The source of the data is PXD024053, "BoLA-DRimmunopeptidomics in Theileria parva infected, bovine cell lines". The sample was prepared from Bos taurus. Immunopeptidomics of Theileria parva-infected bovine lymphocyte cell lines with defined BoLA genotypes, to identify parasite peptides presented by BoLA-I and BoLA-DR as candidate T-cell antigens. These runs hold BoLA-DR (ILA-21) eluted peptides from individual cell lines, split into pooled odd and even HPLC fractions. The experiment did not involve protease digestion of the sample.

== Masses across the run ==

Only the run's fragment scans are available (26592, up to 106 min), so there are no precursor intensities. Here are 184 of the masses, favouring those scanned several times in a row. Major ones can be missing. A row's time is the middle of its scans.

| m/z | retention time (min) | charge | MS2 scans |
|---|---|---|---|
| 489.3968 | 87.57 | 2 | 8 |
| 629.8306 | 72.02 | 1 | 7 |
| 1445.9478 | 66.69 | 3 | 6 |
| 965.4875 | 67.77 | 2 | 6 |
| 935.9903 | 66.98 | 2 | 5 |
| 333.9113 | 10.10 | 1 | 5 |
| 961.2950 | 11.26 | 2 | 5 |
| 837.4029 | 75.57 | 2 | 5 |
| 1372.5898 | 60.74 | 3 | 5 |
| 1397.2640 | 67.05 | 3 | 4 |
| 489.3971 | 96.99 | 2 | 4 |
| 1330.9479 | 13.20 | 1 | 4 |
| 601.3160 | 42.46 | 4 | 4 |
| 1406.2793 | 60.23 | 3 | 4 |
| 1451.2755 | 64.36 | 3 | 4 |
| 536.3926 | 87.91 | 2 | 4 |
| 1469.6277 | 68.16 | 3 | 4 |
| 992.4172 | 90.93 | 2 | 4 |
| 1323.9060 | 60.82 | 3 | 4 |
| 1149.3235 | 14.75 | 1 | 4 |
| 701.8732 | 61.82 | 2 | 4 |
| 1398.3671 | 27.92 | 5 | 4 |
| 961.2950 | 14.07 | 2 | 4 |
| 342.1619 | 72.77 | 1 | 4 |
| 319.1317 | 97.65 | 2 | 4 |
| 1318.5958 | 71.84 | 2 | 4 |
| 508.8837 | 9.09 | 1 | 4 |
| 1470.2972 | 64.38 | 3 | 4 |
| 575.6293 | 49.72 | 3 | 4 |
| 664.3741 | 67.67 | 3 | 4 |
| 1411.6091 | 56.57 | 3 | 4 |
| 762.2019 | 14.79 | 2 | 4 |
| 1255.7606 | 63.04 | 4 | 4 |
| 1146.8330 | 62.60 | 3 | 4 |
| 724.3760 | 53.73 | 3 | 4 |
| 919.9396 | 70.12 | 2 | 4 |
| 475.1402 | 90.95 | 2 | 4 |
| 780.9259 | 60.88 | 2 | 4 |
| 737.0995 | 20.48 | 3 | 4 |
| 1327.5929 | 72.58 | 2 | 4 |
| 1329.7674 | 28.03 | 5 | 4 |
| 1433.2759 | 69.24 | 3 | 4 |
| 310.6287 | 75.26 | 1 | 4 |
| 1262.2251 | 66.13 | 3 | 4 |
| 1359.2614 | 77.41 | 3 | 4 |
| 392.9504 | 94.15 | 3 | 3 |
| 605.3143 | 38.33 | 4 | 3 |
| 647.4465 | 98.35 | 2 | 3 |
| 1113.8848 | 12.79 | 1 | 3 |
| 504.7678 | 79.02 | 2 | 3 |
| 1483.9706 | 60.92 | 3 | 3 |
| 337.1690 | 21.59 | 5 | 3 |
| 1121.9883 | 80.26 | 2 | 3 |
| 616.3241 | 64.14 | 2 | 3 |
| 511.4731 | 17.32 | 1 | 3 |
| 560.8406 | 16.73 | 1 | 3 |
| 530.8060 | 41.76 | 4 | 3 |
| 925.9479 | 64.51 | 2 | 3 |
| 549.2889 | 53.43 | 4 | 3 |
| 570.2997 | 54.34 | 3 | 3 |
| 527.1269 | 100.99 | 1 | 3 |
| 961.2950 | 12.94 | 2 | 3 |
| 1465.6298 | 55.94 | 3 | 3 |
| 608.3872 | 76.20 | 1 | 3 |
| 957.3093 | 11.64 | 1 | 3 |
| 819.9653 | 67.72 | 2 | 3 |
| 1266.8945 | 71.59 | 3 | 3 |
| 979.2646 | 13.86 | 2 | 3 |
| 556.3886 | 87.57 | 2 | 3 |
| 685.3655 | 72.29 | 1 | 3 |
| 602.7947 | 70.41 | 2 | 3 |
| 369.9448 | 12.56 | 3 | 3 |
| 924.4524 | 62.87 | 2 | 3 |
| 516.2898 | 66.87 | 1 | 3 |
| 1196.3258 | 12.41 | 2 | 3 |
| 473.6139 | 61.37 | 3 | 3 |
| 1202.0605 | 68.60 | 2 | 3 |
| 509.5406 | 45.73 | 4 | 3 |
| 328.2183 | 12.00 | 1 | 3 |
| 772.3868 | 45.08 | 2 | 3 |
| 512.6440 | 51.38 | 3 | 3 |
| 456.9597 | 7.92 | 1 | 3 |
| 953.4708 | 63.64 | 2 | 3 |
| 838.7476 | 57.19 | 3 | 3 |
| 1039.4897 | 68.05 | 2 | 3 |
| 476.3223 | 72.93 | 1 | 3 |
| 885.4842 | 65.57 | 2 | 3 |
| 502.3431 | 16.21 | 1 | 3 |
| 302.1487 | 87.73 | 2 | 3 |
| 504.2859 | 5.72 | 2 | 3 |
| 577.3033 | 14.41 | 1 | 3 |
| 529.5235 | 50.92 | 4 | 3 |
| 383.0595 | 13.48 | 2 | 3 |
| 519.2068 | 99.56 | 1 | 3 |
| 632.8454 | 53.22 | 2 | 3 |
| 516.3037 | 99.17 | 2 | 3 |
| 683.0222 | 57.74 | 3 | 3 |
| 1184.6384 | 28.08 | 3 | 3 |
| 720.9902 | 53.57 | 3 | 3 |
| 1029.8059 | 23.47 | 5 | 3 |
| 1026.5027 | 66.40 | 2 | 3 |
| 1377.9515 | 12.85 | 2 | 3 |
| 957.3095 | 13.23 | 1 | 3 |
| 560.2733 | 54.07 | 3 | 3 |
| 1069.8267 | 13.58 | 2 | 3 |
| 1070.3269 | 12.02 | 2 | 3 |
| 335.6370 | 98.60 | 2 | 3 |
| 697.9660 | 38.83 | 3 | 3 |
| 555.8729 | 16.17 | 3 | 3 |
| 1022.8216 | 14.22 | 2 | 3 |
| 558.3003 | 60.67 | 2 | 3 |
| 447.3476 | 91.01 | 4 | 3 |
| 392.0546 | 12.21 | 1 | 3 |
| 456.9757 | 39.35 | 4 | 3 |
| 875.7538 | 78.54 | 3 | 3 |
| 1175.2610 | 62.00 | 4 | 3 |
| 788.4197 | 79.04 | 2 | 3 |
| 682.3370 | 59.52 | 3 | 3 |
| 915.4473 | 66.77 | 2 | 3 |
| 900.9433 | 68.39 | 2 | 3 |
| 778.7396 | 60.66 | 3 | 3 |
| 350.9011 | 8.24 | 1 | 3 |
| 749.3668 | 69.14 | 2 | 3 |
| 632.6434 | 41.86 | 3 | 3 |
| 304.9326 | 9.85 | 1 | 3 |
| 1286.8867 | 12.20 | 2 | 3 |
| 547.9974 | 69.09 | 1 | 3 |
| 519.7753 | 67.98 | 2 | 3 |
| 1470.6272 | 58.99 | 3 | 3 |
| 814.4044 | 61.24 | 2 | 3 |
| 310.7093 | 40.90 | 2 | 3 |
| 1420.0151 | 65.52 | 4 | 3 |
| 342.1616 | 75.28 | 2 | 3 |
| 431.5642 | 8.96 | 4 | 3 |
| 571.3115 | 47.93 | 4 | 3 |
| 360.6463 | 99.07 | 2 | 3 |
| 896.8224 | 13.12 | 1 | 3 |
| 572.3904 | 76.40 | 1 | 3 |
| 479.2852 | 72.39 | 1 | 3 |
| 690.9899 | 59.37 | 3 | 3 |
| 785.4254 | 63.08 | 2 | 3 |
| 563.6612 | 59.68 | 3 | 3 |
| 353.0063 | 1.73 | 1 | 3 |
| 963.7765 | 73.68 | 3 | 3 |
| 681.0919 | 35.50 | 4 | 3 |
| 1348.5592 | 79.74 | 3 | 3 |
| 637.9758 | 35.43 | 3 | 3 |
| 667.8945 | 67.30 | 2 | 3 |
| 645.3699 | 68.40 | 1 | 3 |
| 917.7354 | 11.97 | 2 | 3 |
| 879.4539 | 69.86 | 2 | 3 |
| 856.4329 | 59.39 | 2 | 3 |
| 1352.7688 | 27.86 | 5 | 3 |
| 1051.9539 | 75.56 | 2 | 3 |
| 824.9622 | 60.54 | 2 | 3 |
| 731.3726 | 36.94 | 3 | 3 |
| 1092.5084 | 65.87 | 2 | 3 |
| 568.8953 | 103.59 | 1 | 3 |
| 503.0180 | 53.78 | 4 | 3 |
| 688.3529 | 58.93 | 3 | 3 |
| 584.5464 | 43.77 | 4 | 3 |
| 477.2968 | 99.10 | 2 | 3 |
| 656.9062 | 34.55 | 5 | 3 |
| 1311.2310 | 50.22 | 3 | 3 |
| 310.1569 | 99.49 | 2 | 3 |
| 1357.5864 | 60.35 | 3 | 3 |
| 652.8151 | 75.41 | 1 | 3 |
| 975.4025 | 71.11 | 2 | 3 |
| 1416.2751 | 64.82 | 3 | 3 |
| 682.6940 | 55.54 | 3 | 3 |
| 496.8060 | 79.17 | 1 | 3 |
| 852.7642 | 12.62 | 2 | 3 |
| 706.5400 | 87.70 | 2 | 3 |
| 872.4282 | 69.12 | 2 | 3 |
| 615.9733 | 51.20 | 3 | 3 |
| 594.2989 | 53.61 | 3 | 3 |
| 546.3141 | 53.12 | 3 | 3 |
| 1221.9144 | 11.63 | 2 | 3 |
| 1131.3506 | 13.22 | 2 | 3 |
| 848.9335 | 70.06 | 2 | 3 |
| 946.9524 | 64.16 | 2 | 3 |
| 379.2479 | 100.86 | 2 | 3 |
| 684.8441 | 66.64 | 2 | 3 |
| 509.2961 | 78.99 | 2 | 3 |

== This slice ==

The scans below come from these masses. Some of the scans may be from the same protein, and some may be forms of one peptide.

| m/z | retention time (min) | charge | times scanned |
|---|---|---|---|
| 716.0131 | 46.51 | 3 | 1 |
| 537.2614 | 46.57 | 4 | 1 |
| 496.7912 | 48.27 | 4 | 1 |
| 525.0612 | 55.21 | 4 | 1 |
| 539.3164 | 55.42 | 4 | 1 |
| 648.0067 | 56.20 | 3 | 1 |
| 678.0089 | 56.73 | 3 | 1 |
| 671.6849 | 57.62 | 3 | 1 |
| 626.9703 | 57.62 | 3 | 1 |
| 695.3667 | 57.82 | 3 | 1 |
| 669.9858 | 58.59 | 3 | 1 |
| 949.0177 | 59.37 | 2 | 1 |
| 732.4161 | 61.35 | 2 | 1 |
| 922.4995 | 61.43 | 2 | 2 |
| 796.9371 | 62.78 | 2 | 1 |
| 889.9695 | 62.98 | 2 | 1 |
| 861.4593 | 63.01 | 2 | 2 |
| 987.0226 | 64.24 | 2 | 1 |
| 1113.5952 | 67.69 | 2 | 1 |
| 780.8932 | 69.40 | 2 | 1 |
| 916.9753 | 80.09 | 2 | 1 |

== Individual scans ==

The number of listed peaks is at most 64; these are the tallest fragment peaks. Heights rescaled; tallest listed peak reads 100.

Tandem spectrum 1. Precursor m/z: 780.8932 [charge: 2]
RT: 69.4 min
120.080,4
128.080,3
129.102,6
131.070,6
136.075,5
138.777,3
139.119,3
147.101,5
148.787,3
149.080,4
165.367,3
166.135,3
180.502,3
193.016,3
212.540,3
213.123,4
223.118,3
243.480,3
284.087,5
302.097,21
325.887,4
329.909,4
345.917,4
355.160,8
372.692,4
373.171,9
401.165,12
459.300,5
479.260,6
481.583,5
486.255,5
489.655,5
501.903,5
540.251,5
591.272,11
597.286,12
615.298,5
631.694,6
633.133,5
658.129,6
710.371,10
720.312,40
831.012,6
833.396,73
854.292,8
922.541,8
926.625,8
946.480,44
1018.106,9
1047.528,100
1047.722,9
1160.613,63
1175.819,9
Possible sequences:
1) EGDVLTLLESEREA	99%
Source protein: Small ribosomal subunit protein eS28 (RPS28, Q56JX6)
Identified fragments: 591.272 (y5+); 720.312 (y6+ +E); 833.396 (y7+ +L); 946.480 (y8+ +L); 1047.528 (y9+ +T); 1160.613 (y10+ +L); 302.097 (b3+ +EGD); 401.165 (b4+ +V); 615.298 (b6+ +LT); 284.087 (b3-H2O+); 597.286 (b6-H2O+); 710.371 (b7-H2O+); 373.171 (a4+)

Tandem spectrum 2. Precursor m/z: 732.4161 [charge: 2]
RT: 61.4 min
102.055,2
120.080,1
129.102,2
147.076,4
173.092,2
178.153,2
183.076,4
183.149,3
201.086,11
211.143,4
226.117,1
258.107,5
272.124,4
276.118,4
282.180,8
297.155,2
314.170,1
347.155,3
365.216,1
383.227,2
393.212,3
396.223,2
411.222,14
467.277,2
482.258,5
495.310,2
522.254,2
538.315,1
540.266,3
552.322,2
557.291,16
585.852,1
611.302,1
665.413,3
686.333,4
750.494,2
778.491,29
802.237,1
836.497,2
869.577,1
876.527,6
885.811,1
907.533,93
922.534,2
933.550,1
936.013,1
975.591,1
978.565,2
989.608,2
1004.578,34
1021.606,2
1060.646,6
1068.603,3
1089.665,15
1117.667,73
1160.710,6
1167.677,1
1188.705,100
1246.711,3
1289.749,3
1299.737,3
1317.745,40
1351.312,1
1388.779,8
Possible sequences:
1) AGPAVRLIEPLAEAG	99%
Source protein: ADAM metallopeptidase domain 8 (ADAM8, A0ABI0P7C7)
Identified fragments: 147.076 (y2+ +AG); 276.118 (y3+ +E); 347.155 (y4+ +A); 557.291 (y6+ +PL); 686.333 (y7+ +E); 1068.603 (y10+ +RLI); 1167.677 (y11+ +V); 226.117 (b3+ +AGP); 297.155 (b4+ +A); 396.223 (b5+ +V); 552.322 (b6+ +R); 665.413 (b7+ +L); 778.491 (b8+ +I); 907.533 (b9+ +E); 1004.578 (b10+ +P); 1117.667 (b11+ +L); 1188.705 (b12+ +A); 1317.745 (b13+ +E); 1388.779 (b14+ +A); 258.107 (y3-H2O+); 585.852 (b12-H2O++); 1299.737 (b13-H2O+); 750.494 (a8+); 1160.710 (a12+); 1289.749 (a13+); 173.092 (int AE-CO); 183.076 (int AE-H2O); 183.149 (int PL-CO); 201.086 (int AE); 211.143 (int PL); 272.124 (int AEA); 282.180 (int PLA); 314.170 (int LAE); 411.222 (int EPLA); 482.258 (int PLAEA); 102.055 (imm(E))

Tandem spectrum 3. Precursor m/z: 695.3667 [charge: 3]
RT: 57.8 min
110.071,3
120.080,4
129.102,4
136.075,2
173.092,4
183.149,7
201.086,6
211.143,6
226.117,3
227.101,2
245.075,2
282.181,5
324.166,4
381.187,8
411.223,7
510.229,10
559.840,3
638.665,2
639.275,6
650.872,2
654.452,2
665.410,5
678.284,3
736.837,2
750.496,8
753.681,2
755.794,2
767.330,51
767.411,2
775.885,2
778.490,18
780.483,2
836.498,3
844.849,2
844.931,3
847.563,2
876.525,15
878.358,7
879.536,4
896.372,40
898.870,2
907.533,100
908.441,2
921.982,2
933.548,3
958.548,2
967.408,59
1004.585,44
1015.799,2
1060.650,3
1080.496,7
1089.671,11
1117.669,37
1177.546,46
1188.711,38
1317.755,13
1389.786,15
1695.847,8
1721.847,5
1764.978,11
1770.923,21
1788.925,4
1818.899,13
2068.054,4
Relative to scan 2, this peptide measures about 620.26 Da heavier. The peaks in common include scan 2's b3+, b7+, b8+, b9+, b10+, b11+, b12+ and b13+. Shifted by that mass: scan 2's y2+ to 767.330 (y8+ here), y3+ to 896.372 (y9+ here), y4+ to 967.408 (y10+ here), y6+ to 1177.546 (y12+ here).
Possible sequences:
1) AGPAVRLIEPLAEAGEEGPHA	99%
Source protein: ADAM metallopeptidase domain 8 (ADAM8, A0ABI0P7C7)
Identified fragments: 324.166 (y3+ +PHA); 381.187 (y4+ +G); 510.229 (y5+ +E); 639.275 (y6+ +E); 767.330 (y8+ +AG); 896.372 (y9+ +E); 967.408 (y10+ +A); 1080.496 (y11+ +L); 1177.546 (y12+ +P); 844.931 (y16++); 226.117 (b3+ +AGP); 665.410 (b7+); 778.490 (b8+ +I); 907.533 (b9+ +E); 1004.585 (b10+ +P); 1117.669 (b11+ +L); 1188.711 (b12+ +A); 1317.755 (b13+ +E); 678.284 (y7-H2O+); 878.358 (y9-H2O+); 750.496 (a8+); 879.536 (a9+); 1089.671 (a11+); 173.092 (int AE-CO); 183.149 (int PL-CO); 201.086 (int AE); 211.143 (int PL); 227.101 (int EP); 282.181 (int PLA); 411.223 (int EPLA); 110.071 (imm(H))

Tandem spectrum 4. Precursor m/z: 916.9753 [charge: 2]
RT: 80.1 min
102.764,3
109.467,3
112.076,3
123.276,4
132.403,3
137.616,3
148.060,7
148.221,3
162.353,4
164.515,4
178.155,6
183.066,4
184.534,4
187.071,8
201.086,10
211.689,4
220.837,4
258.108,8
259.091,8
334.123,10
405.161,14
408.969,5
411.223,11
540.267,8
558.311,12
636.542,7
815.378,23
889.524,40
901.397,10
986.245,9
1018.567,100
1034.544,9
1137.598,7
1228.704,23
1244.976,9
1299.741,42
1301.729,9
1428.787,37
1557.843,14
Possible sequences:
1) (-17.03)-QAGPAVRLIEPLAEAGEE	90%
Source protein: ADAM metallopeptidase domain 8 (ADAM8, A0ABI0P7C7)
Identified fragments: 148.060 (y1+ +E); 334.123 (y3+ +GE); 405.161 (y4+ +A); 815.378 (y8+); 889.524 (b9+); 1018.567 (b10+ +E); 558.311 (b11++ +P); 1228.704 (b12+ +L); 1299.741 (b13+ +A); 1428.787 (b14+ +E); 259.091 (y2-H2O+); 187.071 (int GE); 201.086 (int AE); 258.108 (int EAG); 411.223 (int EPLA)

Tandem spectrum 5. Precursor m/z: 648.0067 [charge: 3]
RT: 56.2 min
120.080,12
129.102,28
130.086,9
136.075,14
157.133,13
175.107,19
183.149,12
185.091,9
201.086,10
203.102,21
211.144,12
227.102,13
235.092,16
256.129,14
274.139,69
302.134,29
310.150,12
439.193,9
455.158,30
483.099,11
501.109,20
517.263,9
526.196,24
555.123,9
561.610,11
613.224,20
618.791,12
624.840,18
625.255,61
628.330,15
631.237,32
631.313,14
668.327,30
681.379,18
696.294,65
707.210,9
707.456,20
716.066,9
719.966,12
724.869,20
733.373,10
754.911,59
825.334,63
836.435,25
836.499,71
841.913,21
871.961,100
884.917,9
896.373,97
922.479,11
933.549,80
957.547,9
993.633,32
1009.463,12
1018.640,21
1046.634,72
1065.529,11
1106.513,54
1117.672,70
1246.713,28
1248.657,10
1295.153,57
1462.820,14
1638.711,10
Relative to scan 3, the neutral mass is about 142.08 Da lighter. Moved by the same mass: scan 3's b12+ to 1046.634 (b10+ here), y8+ to 625.255 (y6+ here), y10+ to 825.334 (y8+ here).
Possible sequences:
1) GPAVRLIEPLAEAGEEGPH	99%
Source protein: ADAM metallopeptidase domain 8 (ADAM8, A0ABI0P7C7)
Identified fragments: 310.150 (y3+ +GPH); 439.193 (y4+ +E); 625.255 (y6+ +GE); 696.294 (y7+ +A); 825.334 (y8+ +E); 896.373 (y9+ +A); 1009.463 (y10+ +L); 1106.513 (y11+ +P); 707.456 (b7+); 836.499 (b8+ +E); 933.549 (b9+ +P); 1046.634 (b10+ +L); 1117.672 (b11+ +A); 1246.713 (b12+ +E); 836.435 (b17-H2O++); 1018.640 (a10+); 183.149 (int PL-CO); 201.086 (int AE); 211.144 (int PL); 227.102 (int EP)

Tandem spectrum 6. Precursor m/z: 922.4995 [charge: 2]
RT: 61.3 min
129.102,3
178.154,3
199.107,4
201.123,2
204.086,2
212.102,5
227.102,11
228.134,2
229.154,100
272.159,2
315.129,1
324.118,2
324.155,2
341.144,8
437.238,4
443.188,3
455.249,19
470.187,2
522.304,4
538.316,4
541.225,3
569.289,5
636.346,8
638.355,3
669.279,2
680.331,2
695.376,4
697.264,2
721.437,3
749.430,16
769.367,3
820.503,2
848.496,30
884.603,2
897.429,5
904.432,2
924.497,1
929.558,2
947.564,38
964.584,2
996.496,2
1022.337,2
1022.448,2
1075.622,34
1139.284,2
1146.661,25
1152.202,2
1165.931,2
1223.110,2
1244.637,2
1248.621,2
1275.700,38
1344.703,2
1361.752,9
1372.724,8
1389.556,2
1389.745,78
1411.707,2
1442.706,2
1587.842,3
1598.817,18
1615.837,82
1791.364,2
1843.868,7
Possible sequences:
1) TVAIHNIVVQAENPEPL	99%
Source protein: Cadherin-17 (CDH17, A6H7H6)
Identified fragments: 229.154 (y2+ +PL); 455.249 (y4+ +PE); 569.289 (y5+ +N); 769.367 (y7+ +AE); 897.429 (y8+ +Q); 996.496 (y9+ +V); 201.123 (b2+ +TV); 272.159 (b3+ +A); 522.304 (b5+ +IH); 636.346 (b6+ +N); 749.430 (b7+ +I); 848.496 (b8+ +V); 947.564 (b9+ +V); 1075.622 (b10+ +Q); 538.316 (b10++); 1146.661 (b11+ +A); 1275.700 (b12+ +E); 638.355 (b12++); 1389.745 (b13+ +N); 695.376 (b13++); 1615.837 (b15+ +PE); 437.238 (y4-H2O+); 929.558 (b9-H2O+); 1372.724 (b13-NH3+); 1598.817 (b15-NH3+); 721.437 (a7+); 820.503 (a8+); 1361.752 (a13+); 1587.842 (a15+); 199.107 (int PE-CO); 212.102 (int NP); 227.102 (int PE); 228.134 (int NI); 315.129 (int AEN); 324.155 (int PEP); 341.144 (int ENP); 443.188 (int QAEN); 470.187 (int ENPE)

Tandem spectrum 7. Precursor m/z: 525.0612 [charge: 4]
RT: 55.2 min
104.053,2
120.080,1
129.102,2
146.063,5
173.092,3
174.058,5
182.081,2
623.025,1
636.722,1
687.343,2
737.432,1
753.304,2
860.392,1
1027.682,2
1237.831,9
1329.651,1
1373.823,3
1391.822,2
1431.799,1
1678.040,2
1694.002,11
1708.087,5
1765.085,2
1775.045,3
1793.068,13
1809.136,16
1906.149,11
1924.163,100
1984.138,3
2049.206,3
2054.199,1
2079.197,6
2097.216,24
Possible sequences:
1) (+42.01)-MDTSRVQPIKLARVTKVL	90%
Source protein: Small ribosomal subunit protein eS28 (RPS28, Q56JX6)
Identified fragments: 1237.831 (y11+); 1708.087 (y15+); 1809.136 (y16+ +T); 1924.163 (y17+ +D); 174.058 (b1+ +(+42.01)-M); 860.392 (b7+); 623.025 (b16+++); 1906.149 (y17-H2O+); 146.063 (a1+); 2097.216 (prec+); 104.053 (imm(M))

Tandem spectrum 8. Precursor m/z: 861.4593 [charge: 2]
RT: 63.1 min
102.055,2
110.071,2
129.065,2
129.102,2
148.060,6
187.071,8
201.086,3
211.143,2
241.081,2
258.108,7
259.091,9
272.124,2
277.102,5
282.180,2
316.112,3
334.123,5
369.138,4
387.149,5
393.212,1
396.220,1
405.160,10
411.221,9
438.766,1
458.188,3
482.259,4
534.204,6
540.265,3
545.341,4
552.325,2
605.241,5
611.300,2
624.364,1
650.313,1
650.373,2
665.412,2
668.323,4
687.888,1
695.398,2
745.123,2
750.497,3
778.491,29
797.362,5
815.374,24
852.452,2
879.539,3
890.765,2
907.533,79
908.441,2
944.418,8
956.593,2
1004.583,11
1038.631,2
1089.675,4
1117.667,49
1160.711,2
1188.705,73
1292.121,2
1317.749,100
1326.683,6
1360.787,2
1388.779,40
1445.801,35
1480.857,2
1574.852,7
Against scan 2, this peptide measures about 258.09 Da heavier. Shared peaks include that scan's b7+, b8+, b9+, b10+, b11+, b12+, b13+ and b14+. Shifted by that mass: that scan's y2+ to 405.160 (y4+ here), y3+ to 534.204 (y5+ here), y4+ to 605.241 (y6+ here), y6+ to 815.374 (y8+ here), y7+ to 944.418 (y9+ here).
Possible sequences:
1) AGPAVRLIEPLAEAGEE	99%
Source protein: ADAM metallopeptidase domain 8 (ADAM8, A0ABI0P7C7)
Identified fragments: 148.060 (y1+ +E); 277.102 (y2+ +E); 334.123 (y3+ +G); 405.160 (y4+ +A); 534.204 (y5+ +E); 605.241 (y6+ +A); 815.374 (y8+ +PL); 944.418 (y9+ +E); 1326.683 (y12+ +RLI); 129.065 (b2+ +AG); 396.220 (b5+ +PAV); 552.325 (b6+ +R); 665.412 (b7+ +L); 778.491 (b8+ +I); 907.533 (b9+ +E); 1004.583 (b10+ +P); 1117.667 (b11+ +L); 1188.705 (b12+ +A); 1317.749 (b13+ +E); 1388.779 (b14+ +A); 1445.801 (b15+ +G); 1574.852 (b16+ +E); 259.091 (y2-H2O+); 316.112 (y3-H2O+); 387.149 (y4-H2O+); 797.362 (y8-H2O+); 650.373 (b13-H2O++); 750.497 (a8+); 879.539 (a9+); 1089.675 (a11+); 1160.711 (a12+); 1360.787 (a14+); 852.452 (prec-H2O++); 187.071 (int GE); 201.086 (int AE); 211.143 (int PL); 258.108 (int EAG); 272.124 (int AEA); 282.180 (int PLA); 411.221 (int EPLA); 482.259 (int PLAEA); 102.055 (imm(E))

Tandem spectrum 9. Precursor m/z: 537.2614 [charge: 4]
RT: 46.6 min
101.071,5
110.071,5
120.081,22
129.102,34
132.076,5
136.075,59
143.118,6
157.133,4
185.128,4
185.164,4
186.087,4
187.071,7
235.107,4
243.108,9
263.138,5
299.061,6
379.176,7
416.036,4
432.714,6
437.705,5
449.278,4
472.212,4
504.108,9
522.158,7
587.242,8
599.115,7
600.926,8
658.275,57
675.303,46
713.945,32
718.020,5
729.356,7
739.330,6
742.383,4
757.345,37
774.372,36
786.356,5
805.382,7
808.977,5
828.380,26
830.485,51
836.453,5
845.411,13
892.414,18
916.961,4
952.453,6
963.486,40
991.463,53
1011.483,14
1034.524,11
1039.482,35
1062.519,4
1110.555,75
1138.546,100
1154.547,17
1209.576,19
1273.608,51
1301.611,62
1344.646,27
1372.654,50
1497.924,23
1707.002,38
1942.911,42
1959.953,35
Possible sequences:
1) REEKDAYVFYAVARDEQG	90%
Source protein: Cadherin-17 (CDH17, A6H7H6)
Identified fragments: 675.303 (y6+); 774.372 (y7+ +V); 845.411 (y8+ +A); 729.356 (b6+); 892.414 (b7+ +Y); 1138.546 (b9+ +VF); 1301.611 (b10+ +Y); 1372.654 (b11+ +A); 1942.911 (b16+); 186.087 (y2-H2O+); 187.071 (y2-NH3+); 587.242 (y5-NH3+); 658.275 (y6-NH3+); 757.345 (y7-NH3+); 379.176 (y7-NH3++); 828.380 (y8-NH3+); 263.138 (b4-H2O++); 437.705 (b7-H2O++); 1110.555 (a9+); 1344.646 (a11+); 235.107 (int AY); 472.212 (int ARDE); 101.071 (imm(Q)); 120.081 (imm(F)); 136.075 (imm(Y))

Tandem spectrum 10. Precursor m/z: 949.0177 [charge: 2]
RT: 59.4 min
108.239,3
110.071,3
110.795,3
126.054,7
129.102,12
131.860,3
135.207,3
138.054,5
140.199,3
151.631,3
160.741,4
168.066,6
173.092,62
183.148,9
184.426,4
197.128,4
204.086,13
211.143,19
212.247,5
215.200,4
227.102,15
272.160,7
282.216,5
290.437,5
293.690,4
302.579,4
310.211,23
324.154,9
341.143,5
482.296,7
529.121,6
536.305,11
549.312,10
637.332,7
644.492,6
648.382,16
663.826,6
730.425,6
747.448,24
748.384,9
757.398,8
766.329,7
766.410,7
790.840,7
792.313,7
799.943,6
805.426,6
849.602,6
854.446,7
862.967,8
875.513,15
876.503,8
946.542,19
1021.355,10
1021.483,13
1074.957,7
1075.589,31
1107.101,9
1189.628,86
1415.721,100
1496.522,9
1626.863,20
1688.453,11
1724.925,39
Possible sequences:
1) AIHNIVVQAENPEPLVPG	99%
Source protein: Cadherin-17 (CDH17, A6H7H6)
Identified fragments: 173.092 (y2+ +PG); 272.160 (y3+ +V); 482.296 (y5+ +PL); 549.312 (b5+); 648.382 (b6+ +V); 747.448 (b7+ +V); 875.513 (b8+ +Q); 946.542 (b9+ +A); 1075.589 (b10+ +E); 1189.628 (b11+ +N); 1415.721 (b13+ +PE); 1724.925 (b16+ +PLV); 862.967 (b16++); 730.425 (b7-NH3+); 748.384 (b14-NH3++); 854.446 (b16-NH3++); 183.148 (int PL-CO); 197.128 (int VP); 211.143 (int PL); 227.102 (int PE); 310.211 (int PLV); 324.154 (int PEP); 341.143 (int ENP); 536.305 (int PEPLV); 110.071 (imm(H))

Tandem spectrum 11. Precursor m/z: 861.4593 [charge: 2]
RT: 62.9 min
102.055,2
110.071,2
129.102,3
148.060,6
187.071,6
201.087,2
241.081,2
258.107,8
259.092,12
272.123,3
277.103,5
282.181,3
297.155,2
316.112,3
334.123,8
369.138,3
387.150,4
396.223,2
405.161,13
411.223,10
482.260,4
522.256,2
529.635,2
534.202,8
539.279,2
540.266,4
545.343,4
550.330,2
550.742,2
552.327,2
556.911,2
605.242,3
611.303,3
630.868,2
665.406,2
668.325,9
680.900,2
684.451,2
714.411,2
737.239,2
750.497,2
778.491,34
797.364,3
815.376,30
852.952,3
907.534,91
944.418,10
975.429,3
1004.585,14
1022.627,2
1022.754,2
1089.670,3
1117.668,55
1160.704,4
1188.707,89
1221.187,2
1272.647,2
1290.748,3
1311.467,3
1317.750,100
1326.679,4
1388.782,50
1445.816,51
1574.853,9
Same precursor as scan 8 and at about the same time. The peaks in common include that scan's y2+, y3+, y4+, y5+, y6+, y8+, y9+ and y12+.
Possible sequences:
1) AGPAVRLIEPLAEAGEE	99%
Source protein: ADAM metallopeptidase domain 8 (ADAM8, A0ABI0P7C7)
Identified fragments: 148.060 (y1+ +E); 277.103 (y2+ +E); 334.123 (y3+ +G); 405.161 (y4+ +A); 534.202 (y5+ +E); 605.242 (y6+ +A); 815.376 (y8+ +PL); 944.418 (y9+ +E); 1326.679 (y12+ +RLI); 297.155 (b4+); 396.223 (b5+ +V); 552.327 (b6+ +R); 665.406 (b7+ +L); 778.491 (b8+ +I); 907.534 (b9+ +E); 1004.585 (b10+ +P); 1117.668 (b11+ +L); 1188.707 (b12+ +A); 1317.750 (b13+ +E); 1388.782 (b14+ +A); 1445.816 (b15+ +G); 1574.853 (b16+ +E); 259.092 (y2-H2O+); 316.112 (y3-H2O+); 387.150 (y4-H2O+); 797.364 (y8-H2O+); 550.330 (b11-H2O++); 750.497 (a8+); 1089.670 (a11+); 187.071 (int GE); 201.087 (int AE); 258.107 (int EAG); 272.123 (int AEA); 282.181 (int PLA); 411.223 (int EPLA); 482.260 (int PLAEA); 539.279 (int PLAEAG); 102.055 (imm(E))

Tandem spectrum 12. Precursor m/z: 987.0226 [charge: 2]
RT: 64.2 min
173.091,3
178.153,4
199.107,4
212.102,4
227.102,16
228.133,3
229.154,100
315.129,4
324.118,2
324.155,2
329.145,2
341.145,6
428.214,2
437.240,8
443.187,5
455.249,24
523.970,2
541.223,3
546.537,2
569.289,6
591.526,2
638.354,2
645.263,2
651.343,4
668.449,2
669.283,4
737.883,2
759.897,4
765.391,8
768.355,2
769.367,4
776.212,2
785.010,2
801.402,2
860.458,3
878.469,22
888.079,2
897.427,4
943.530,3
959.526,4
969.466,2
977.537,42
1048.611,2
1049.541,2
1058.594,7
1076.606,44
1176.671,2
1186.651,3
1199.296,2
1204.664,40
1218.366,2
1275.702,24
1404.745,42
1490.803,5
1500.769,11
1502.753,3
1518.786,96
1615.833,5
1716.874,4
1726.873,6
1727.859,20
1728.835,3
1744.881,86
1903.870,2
Against scan 6, this peptide measures about 129.05 Da heavier. Recurring here: that scan's y2+, y4+, y5+, y7+ and y8+. Moved by the same mass: scan 6's b5+ to 651.343 (b6+ here), b6+ to 765.391 (b7+ here), b7+ to 878.469 (b8+ here), b8+ to 977.537 (b9+ here), b9+ to 1076.606 (b10+ here).
Possible sequences:
1) ETVAIHNIVVQAENPEPL	99%
Source protein: Cadherin-17 (CDH17, A6H7H6)
Identified fragments: 229.154 (y2+ +PL); 455.249 (y4+ +PE); 569.289 (y5+ +N); 769.367 (y7+ +AE); 897.427 (y8+ +Q); 651.343 (b6+); 765.391 (b7+ +N); 878.469 (b8+ +I); 977.537 (b9+ +V); 1076.606 (b10+ +V); 1204.664 (b11+ +Q); 1275.702 (b12+ +A); 638.354 (b12++); 1404.745 (b13+ +E); 1518.786 (b14+ +N); 759.897 (b14++); 1615.833 (b15+ +P); 1744.881 (b16+ +E); 437.240 (y4-H2O+); 860.458 (b8-H2O+); 959.526 (b9-H2O+); 1058.594 (b10-H2O+); 1186.651 (b11-H2O+); 1500.769 (b14-H2O+); 1726.873 (b16-H2O+); 1727.859 (b16-NH3+); 1048.611 (a10+); 1176.671 (a11+); 199.107 (int PE-CO); 212.102 (int NP); 227.102 (int PE); 228.133 (int NI); 315.129 (int AEN); 324.155 (int PEP); 329.145 (int QAE); 341.145 (int ENP); 428.214 (int VQAE); 443.187 (int QAEN)

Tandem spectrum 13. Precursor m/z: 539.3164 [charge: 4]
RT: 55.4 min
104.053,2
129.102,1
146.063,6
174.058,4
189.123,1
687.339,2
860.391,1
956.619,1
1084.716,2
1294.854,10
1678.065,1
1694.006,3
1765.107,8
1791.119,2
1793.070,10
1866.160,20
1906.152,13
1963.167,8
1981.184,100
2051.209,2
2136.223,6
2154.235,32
Against scan 7, this peptide measures about 57.02 Da heavier. Shared peaks include scan 7's b1+ and b7+. Moved by the same mass: scan 7's y11+ to 1294.854 (y12+ here), y15+ to 1765.107 (y16+ here), y16+ to 1866.160 (y17+ here), y17+ to 1981.184 (y18+ here).
Possible sequences:
1) (+42.01)-MDTSRVQPIKLARVTKVLG	90%
Source protein: Small ribosomal subunit protein eS28 (RPS28, Q56JX6)
Identified fragments: 189.123 (y2+ +LG); 956.619 (y9+); 1084.716 (y10+ +K); 1294.854 (y12+ +PI); 1678.065 (y15+ +RVQ); 1765.107 (y16+ +S); 1866.160 (y17+ +T); 1981.184 (y18+ +D); 174.058 (b1+ +(+42.01)-M); 860.391 (b7+); 1963.167 (y18-H2O+); 146.063 (a1+); 2154.235 (prec+); 104.053 (imm(M))

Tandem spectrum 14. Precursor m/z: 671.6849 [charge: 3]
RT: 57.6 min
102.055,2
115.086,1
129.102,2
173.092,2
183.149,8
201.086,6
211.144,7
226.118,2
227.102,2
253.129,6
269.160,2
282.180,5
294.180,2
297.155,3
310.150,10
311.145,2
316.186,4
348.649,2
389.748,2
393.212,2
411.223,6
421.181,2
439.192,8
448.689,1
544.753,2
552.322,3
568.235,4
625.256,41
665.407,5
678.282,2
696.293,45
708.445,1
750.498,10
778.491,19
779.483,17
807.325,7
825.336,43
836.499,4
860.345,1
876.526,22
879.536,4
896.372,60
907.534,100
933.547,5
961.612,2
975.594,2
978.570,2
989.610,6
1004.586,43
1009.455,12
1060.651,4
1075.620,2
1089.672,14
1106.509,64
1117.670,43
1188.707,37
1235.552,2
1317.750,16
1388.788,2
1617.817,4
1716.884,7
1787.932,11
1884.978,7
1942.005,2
Relative to scan 5, this peptide measures about 71.03 Da heavier. Shared peaks include scan 5's y3+, y4+, y6+, y7+, y8+, y9+, y10+ and y11+. Shifted by that mass: that scan's b7+ to 778.491 (b8+ here), b8+ to 907.534 (b9+ here), b9+ to 1004.586 (b10+ here), b10+ to 1117.670 (b11+ here), b11+ to 1188.707 (b12+ here).
Possible sequences:
1) AGPAVRLIEPLAEAGEEGPH	99%
Source protein: ADAM metallopeptidase domain 8 (ADAM8, A0ABI0P7C7)
Identified fragments: 253.129 (y2+ +PH); 310.150 (y3+ +G); 439.192 (y4+ +E); 568.235 (y5+ +E); 625.256 (y6+ +G); 696.293 (y7+ +A); 348.649 (y7++); 825.336 (y8+ +E); 896.372 (y9+ +A); 448.689 (y9++); 1009.455 (y10+ +L); 1106.509 (y11+ +P); 1235.552 (y12+ +E); 1617.817 (y15+ +RLI); 1716.884 (y16+ +V); 1787.932 (y17+ +A); 1884.978 (y18+ +P); 1942.005 (y19+ +G); 226.118 (b3+ +AGP); 297.155 (b4+ +A); 552.322 (b6+ +VR); 665.407 (b7+ +L); 778.491 (b8+ +I); 389.748 (b8++); 907.534 (b9+ +E); 1004.586 (b10+ +P); 1117.670 (b11+ +L); 1188.707 (b12+ +A); 1317.750 (b13+ +E); 1388.788 (b14+ +A); 421.181 (y4-H2O+); 678.282 (y7-H2O+); 807.325 (y8-H2O+); 544.753 (y11-H2O++); 269.160 (a4+); 750.498 (a8+); 879.536 (a9+); 1089.672 (a11+); 173.092 (int AE-CO); 183.149 (int PL-CO); 201.086 (int AE); 211.144 (int PL); 227.102 (int EP); 282.180 (int PLA); 411.223 (int EPLA); 102.055 (imm(E))

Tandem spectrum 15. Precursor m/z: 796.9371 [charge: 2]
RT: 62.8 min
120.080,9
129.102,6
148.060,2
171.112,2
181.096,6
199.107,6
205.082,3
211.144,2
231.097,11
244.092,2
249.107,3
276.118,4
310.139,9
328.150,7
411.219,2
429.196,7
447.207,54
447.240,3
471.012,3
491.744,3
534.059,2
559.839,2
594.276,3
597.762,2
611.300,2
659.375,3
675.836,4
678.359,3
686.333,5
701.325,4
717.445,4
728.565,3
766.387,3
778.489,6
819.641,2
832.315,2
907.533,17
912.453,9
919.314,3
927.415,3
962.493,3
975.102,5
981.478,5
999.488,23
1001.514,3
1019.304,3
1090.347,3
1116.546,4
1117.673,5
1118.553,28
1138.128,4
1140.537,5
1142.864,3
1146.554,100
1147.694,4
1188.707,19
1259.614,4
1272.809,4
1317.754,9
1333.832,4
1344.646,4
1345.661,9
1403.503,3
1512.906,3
Compared with scan 2, the neutral mass is about 129.04 Da heavier. Shared peaks include that scan's b8+, b9+, b11+, b12+ and b13+. Shifted by that mass: that scan's y2+ to 276.118 (y3+ here), y6+ to 686.333 (y7+ here).
Possible sequences:
1) AGPAVRLIEPLAEAGE	90%
Source protein: ADAM metallopeptidase domain 8 (ADAM8, A0ABI0P7C7)
Identified fragments: 148.060 (y1+ +E); 205.082 (y2+ +G); 276.118 (y3+ +A); 686.333 (y7+); 778.489 (b8+); 907.533 (b9+ +E); 1117.673 (b11+ +PL); 1188.707 (b12+ +A); 1317.754 (b13+ +E); 659.375 (b13++)
Likely also present: SYRSLASFSFPTET (2+), giving 249.107 (y2+); 447.207 (y4+); 594.276 (y5+); 678.359 (b6+); 912.453 (b8+); 999.488 (b9+); 1146.554 (b10+); 1344.646 (b12+)

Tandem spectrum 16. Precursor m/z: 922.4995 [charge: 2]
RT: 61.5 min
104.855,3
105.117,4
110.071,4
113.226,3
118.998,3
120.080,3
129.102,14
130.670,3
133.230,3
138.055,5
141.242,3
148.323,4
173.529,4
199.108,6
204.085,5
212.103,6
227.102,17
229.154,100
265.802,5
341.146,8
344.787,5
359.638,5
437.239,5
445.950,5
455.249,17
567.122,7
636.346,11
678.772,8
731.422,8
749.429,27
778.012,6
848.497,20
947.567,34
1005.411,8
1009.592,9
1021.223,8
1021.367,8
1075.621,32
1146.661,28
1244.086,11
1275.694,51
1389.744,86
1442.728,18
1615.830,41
The same precursor as scan 6 and at about the same time. Shared peaks include scan 6's b9+, b10+, b11+, b12+, b13+, b15+, y2+ and y4+.
Possible sequences:
1) TVAIHNIVVQAENPEPL	99%
Source protein: Cadherin-17 (CDH17, A6H7H6)
Identified fragments: 229.154 (y2+ +PL); 455.249 (y4+ +PE); 636.346 (b6+); 749.429 (b7+ +I); 848.497 (b8+ +V); 947.567 (b9+ +V); 1075.621 (b10+ +Q); 1146.661 (b11+ +A); 1275.694 (b12+ +E); 1389.744 (b13+ +N); 1615.830 (b15+ +PE); 437.239 (y4-H2O+); 1442.728 (y13-NH3+); 731.422 (b7-H2O+); 199.108 (int PE-CO); 212.103 (int NP); 227.102 (int PE); 341.146 (int ENP); 110.071 (imm(H))

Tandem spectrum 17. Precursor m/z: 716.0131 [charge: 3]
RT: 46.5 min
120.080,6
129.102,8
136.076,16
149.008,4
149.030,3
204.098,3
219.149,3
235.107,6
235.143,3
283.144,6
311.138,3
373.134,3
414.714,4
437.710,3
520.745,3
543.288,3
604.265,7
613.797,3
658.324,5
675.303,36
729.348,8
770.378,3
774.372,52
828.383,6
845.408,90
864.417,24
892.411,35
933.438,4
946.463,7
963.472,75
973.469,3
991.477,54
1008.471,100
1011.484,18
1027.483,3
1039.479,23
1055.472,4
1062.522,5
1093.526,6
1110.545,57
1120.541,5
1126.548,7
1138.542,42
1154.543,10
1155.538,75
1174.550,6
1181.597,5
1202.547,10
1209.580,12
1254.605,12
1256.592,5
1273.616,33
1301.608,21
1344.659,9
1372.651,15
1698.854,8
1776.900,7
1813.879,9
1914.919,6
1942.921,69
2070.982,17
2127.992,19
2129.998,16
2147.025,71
Same neutral mass as scan 9, in a different charge state and at about the same time. The peaks in common include scan 9's b7+, b9+, b10+, b11+, b16+, y6+, y7+ and y8+.
Possible sequences:
1) REEKDAYVFYAVARDEQG	99%
Source protein: Cadherin-17 (CDH17, A6H7H6)
Identified fragments: 204.098 (y2+ +QG); 604.265 (y5+ +RDE); 675.303 (y6+ +A); 774.372 (y7+ +V); 845.408 (y8+ +A); 1008.471 (y9+ +Y); 1155.538 (y10+ +F); 1254.605 (y11+ +V); 543.288 (b4+); 729.348 (b6+ +DA); 892.411 (b7+ +Y); 991.477 (b8+ +V); 1138.542 (b9+ +F); 1301.608 (b10+ +Y); 1372.651 (b11+ +A); 1698.854 (b14+ +VAR); 1813.879 (b15+ +D); 1942.921 (b16+ +E); 2070.982 (b17+ +Q); 828.383 (y8-NH3+); 973.469 (b8-H2O+); 1120.541 (b9-H2O+); 1027.483 (b17-NH3++); 864.417 (a7+); 1273.616 (a10+); 1344.659 (a11+); 1914.919 (a16+); 235.107 (int AY); 283.144 (int FY-CO); 311.138 (int FY); 373.134 (int DEQ); 120.080 (imm(F)); 136.076 (imm(Y))

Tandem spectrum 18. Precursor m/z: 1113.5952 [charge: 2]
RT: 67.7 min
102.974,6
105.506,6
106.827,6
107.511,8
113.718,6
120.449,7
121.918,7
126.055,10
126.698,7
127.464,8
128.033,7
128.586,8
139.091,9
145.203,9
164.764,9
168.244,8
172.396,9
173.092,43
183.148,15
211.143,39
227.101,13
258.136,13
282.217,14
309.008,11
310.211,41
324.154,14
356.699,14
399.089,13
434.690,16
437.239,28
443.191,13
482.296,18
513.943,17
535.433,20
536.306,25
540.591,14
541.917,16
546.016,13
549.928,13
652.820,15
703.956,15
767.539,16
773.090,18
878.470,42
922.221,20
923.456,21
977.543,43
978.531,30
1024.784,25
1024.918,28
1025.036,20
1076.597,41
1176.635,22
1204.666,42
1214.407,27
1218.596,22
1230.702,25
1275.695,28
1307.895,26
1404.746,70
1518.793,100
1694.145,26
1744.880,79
Compared with scan 12, the neutral mass is about 253.15 Da heavier. Shared peaks include that scan's b8+, b9+, b11+, b12+, b13+, b14+ and b16+. Shifted by that mass: that scan's y2+ to 482.296 (y5+ here).
Possible sequences:
1) ETVAIHNIVVQAENPEPLVPG	90%
Source protein: Cadherin-17 (CDH17, A6H7H6)
Identified fragments: 173.092 (y2+ +PG); 482.296 (y5+ +PLV); 878.470 (b8+); 977.543 (b9+ +V); 1204.666 (b11+ +VQ); 1275.695 (b12+ +A); 1404.746 (b13+ +E); 1518.793 (b14+ +N); 1744.880 (b16+ +PE); 310.211 (int PLV); 324.154 (int PEP); 437.239 (int PEPL); 443.191 (int QAEN); 536.306 (int PEPLV)

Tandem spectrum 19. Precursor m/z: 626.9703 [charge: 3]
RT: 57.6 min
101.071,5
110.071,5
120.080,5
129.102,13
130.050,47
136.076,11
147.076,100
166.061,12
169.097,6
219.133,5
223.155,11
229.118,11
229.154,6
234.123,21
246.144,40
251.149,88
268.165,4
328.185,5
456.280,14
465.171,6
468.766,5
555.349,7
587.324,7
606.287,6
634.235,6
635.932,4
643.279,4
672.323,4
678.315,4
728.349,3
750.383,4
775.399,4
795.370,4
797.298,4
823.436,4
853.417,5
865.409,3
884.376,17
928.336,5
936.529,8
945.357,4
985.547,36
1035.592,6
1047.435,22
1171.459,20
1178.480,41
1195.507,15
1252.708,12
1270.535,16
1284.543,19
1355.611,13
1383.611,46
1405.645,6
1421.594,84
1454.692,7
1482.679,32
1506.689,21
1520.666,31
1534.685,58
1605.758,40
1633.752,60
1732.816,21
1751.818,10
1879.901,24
Possible sequences:
1) LHPEEYDYMKDIVVQ	99%
Source protein: Calumenin (CALU, Q3T0K1)
Identified fragments: 147.076 (y1+ +Q); 246.144 (y2+ +V); 251.149 (b2+ +LH); 606.287 (b5+ +PEE); 884.376 (b7+ +YD); 1047.435 (b8+ +Y); 1178.480 (b9+ +M); 1421.594 (b11+ +KD); 1534.685 (b12+ +I); 1633.752 (b13+ +V); 1732.816 (b14+ +V); 130.050 (y1-NH3+); 229.118 (y2-NH3+); 328.185 (y3-NH3+); 223.155 (a2+); 1506.689 (a12+); 1605.758 (a13+); 456.280 (int KDIV); 634.235 (int PEEYD); 797.298 (int PEEYDY); 101.071 (imm(Q)); 110.071 (imm(H)); 136.076 (imm(Y))

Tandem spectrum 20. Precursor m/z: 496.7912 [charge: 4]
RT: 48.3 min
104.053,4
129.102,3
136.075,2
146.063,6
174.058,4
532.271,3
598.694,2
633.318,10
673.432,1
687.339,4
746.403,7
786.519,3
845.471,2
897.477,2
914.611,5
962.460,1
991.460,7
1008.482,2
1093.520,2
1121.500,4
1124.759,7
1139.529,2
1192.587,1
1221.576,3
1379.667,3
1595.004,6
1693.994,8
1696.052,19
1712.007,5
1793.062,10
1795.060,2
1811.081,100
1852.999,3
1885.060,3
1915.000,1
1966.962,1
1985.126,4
Relative to scan 7, the neutral mass is about 113.08 Da lighter. Recurring here: that scan's b1+. Moved by the same mass: scan 7's y15+ to 1595.004 (y14+ here), y16+ to 1696.052 (y15+ here), y17+ to 1811.081 (y16+ here).
Possible sequences:
1) (+42.01)-MDTSRVQPIKLARVTKV	90%
Source protein: Small ribosomal subunit protein eS28 (RPS28, Q56JX6)
Identified fragments: 673.432 (y6+); 786.519 (y7+ +L); 914.611 (y8+ +K); 1595.004 (y14+); 1696.052 (y15+ +T); 1811.081 (y16+ +D); 174.058 (b1+ +(+42.01)-M); 1793.062 (y16-H2O+); 146.063 (a1+); 104.053 (imm(M))
Likely also present: QSYLIHEHMVITDRIE (4+), giving 532.271 (y4+); 633.318 (y5+); 746.403 (y6+); 845.471 (y7+); 1008.482 (b8+); 1139.529 (b9+); 1379.667 (y11+)

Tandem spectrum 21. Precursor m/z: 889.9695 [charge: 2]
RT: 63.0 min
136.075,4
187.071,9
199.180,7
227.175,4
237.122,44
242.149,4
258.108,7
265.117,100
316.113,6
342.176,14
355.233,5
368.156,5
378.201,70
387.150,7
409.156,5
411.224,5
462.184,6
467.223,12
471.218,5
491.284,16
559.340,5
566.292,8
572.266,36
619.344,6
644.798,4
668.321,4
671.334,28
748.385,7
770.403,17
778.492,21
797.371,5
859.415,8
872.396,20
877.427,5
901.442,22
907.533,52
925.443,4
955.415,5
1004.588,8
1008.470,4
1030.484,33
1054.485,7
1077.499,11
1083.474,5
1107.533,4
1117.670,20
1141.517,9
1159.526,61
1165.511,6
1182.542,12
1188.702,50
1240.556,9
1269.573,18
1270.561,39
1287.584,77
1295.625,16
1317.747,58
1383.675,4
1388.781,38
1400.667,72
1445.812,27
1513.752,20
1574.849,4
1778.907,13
Relative to scan 8, the neutral mass is about 57.02 Da heavier. Recurring here: that scan's b9+, b10+, b11+, b12+, b13+, b14+, b15+ and b16+. Moved by the same mass: scan 8's y4+ to 462.184 (y5+ here), y8+ to 872.396 (y9+ here).
Possible sequences:
1) AGPAVRLIEPLAEAGEEG	99%
Source protein: ADAM metallopeptidase domain 8 (ADAM8, A0ABI0P7C7)
Identified fragments: 462.184 (y5+); 872.396 (y9+); 778.492 (b8+); 907.533 (b9+ +E); 1004.588 (b10+ +P); 1117.670 (b11+ +L); 559.340 (b11++); 1188.702 (b12+ +A); 1317.747 (b13+ +E); 1388.781 (b14+ +A); 1445.812 (b15+ +G); 1574.849 (b16+ +E); 187.071 (y2-H2O+); 316.113 (y3-H2O+); 258.108 (int EAG); 387.150 (int EAGE); 411.224 (int EPLA)
Likely also present: TYIIQEEMVVTEHVS (2+), giving 265.117 (b2+); 342.176 (y3+); 378.201 (b3+); 471.218 (y4+); 491.284 (b4+); 572.266 (y5+); 619.344 (b5+); 671.334 (y6+); 748.385 (b6+); 770.403 (y7+); 877.427 (b7+); 901.442 (y8+); 1008.470 (b8+); 1030.484 (y9+); 1107.533 (b9+); 1159.526 (y10+); 1287.584 (y11+); 1400.667 (y12+); 1513.752 (y13+)

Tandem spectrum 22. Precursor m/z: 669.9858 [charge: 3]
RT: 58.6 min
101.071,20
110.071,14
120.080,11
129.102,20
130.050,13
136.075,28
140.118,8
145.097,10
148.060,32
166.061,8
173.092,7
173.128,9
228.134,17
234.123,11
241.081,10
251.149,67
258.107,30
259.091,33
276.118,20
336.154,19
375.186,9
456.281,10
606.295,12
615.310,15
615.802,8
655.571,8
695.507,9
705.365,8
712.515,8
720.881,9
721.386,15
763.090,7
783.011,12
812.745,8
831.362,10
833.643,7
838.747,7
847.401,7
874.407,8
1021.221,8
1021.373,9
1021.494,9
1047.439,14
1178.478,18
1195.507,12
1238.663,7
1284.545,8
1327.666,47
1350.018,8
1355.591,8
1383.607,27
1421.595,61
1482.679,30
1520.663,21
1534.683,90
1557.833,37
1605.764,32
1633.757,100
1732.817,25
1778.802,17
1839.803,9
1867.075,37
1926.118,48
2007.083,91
Relative to scan 19, the neutral mass is about 129.05 Da heavier. The peaks in common include scan 19's b2+, b8+, b9+, b11+, b12+, b13+ and b14+. Moved by the same mass: scan 19's y1+ to 276.118 (y2+ here), y2+ to 375.186 (y3+ here).
Possible sequences:
1) LHPEEYDYMKDIVVQE	99%
Source protein: Calumenin (CALU, Q3T0K1)
Identified fragments: 148.060 (y1+ +E); 276.118 (y2+ +Q); 375.186 (y3+ +V); 251.149 (b2+ +LH); 1047.439 (b8+); 1178.478 (b9+ +M); 1421.595 (b11+ +KD); 1534.683 (b12+ +I); 1633.757 (b13+ +V); 1732.817 (b14+ +V); 130.050 (y1-H2O+); 258.107 (y2-H2O+); 259.091 (y2-NH3+); 1605.764 (a13+); 228.134 (int VQ); 456.281 (int KDIV); 101.071 (imm(Q)); 110.071 (imm(H)); 136.075 (imm(Y))

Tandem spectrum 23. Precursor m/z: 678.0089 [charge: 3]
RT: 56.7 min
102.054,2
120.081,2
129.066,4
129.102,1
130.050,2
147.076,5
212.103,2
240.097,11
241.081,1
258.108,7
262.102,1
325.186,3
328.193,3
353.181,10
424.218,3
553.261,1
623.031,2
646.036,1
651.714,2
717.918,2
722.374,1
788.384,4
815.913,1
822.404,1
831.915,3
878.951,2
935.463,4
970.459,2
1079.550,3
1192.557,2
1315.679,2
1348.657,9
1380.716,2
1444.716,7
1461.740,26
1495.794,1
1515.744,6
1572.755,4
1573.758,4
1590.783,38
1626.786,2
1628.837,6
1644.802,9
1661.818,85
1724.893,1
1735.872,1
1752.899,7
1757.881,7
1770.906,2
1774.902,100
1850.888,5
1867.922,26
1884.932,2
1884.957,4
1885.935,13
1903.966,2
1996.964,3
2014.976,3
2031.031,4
Possible sequences:
1) EQLAELRQEFLRQEDQ	99%
Source protein: Protein GOLM2 (GOLM2, A2VE10)
Identified fragments: 147.076 (y1+ +Q); 262.102 (y2+ +D); 788.384 (y6+); 935.463 (y7+ +F); 1192.557 (y9+ +QE); 1348.657 (y10+ +R); 1461.740 (y11+ +L); 1590.783 (y12+ +E); 1661.818 (y13+ +A); 1774.902 (y14+ +L); 258.108 (b2+ +EQ); 1770.906 (b14+); 1885.935 (b15+ +D); 129.066 (y1-H2O+); 130.050 (y1-NH3+); 1444.716 (y11-NH3+); 722.374 (y11-H2O++); 1573.758 (y12-NH3+); 1644.802 (y13-NH3+); 822.404 (y13-H2O++); 1757.881 (y14-NH3+); 878.951 (y14-H2O++); 1884.957 (y15-H2O+); 240.097 (b2-H2O+); 241.081 (b2-NH3+); 353.181 (b3-H2O+); 424.218 (b4-H2O+); 553.261 (b5-H2O+); 1079.550 (b9-H2O+); 1495.794 (b12-H2O+); 1752.899 (b14-H2O+); 1867.922 (b15-H2O+); 102.054 (a1+); 120.081 (imm(F))

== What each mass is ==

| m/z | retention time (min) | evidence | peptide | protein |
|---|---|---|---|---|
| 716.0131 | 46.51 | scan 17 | REEKDAYVFYAVARDEQG | CDH17 |
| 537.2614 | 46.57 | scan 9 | REEKDAYVFYAVARDEQG | CDH17 |
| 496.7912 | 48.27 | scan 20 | (+42.01)-MDTSRVQPIKLARVTKV | RPS28 |
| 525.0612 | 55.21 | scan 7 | (+42.01)-MDTSRVQPIKLARVTKVL | RPS28 |
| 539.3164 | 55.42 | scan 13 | (+42.01)-MDTSRVQPIKLARVTKVLG | RPS28 |
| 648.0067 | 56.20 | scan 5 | GPAVRLIEPLAEAGEEGPH | ADAM8 |
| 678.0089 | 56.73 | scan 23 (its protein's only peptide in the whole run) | EQLAELRQEFLRQEDQ | GOLM2 (rests on one peptide) |
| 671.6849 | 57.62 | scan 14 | AGPAVRLIEPLAEAGEEGPH | ADAM8 |
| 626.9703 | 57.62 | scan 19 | LHPEEYDYMKDIVVQ | CALU |
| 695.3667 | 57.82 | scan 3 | AGPAVRLIEPLAEAGEEGPHA | ADAM8 |
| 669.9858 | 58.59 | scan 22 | LHPEEYDYMKDIVVQE | CALU |
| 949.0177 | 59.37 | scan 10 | AIHNIVVQAENPEPLVPG | CDH17 |
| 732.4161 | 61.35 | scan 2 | AGPAVRLIEPLAEAG | ADAM8 |
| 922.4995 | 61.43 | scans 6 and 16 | TVAIHNIVVQAENPEPL | CDH17 |
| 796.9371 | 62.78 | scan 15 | AGPAVRLIEPLAEAGE | ADAM8 |
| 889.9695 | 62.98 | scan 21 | AGPAVRLIEPLAEAGEEG | ADAM8 |
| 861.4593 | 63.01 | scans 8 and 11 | AGPAVRLIEPLAEAGEE | ADAM8 |
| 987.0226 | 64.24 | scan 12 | ETVAIHNIVVQAENPEPL | CDH17 |
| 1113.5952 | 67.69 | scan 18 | ETVAIHNIVVQAENPEPLVPG | CDH17 |
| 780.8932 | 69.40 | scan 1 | EGDVLTLLESEREA | RPS28 |
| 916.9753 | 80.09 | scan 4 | (-17.03)-QAGPAVRLIEPLAEAGEE | ADAM8 |

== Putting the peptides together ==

- Scans 1, 7, 13 and 20: 4 peptides of Small ribosomal subunit protein eS28 (RPS28, Q56JX6). These scans cover residues 1-19 and 52-65 of its 69 residues.
- Scans 2, 3, 4, 5, 8, 11, 14, 15 and 21: 8 peptides of ADAM metallopeptidase domain 8 (ADAM8, A0ABI0P7C7). These scans cover residues 220-241 of its 927 residues.
- Scans 6, 9, 10, 12, 16, 17 and 18: 5 peptides of Cadherin-17 (CDH17, A6H7H6). These scans cover residues 300-317 and 522-542 of its 832 residues.
- Scans 19 and 22: 2 peptides of Calumenin (CALU, Q3T0K1). These scans cover residues 180-195 of its 315 residues.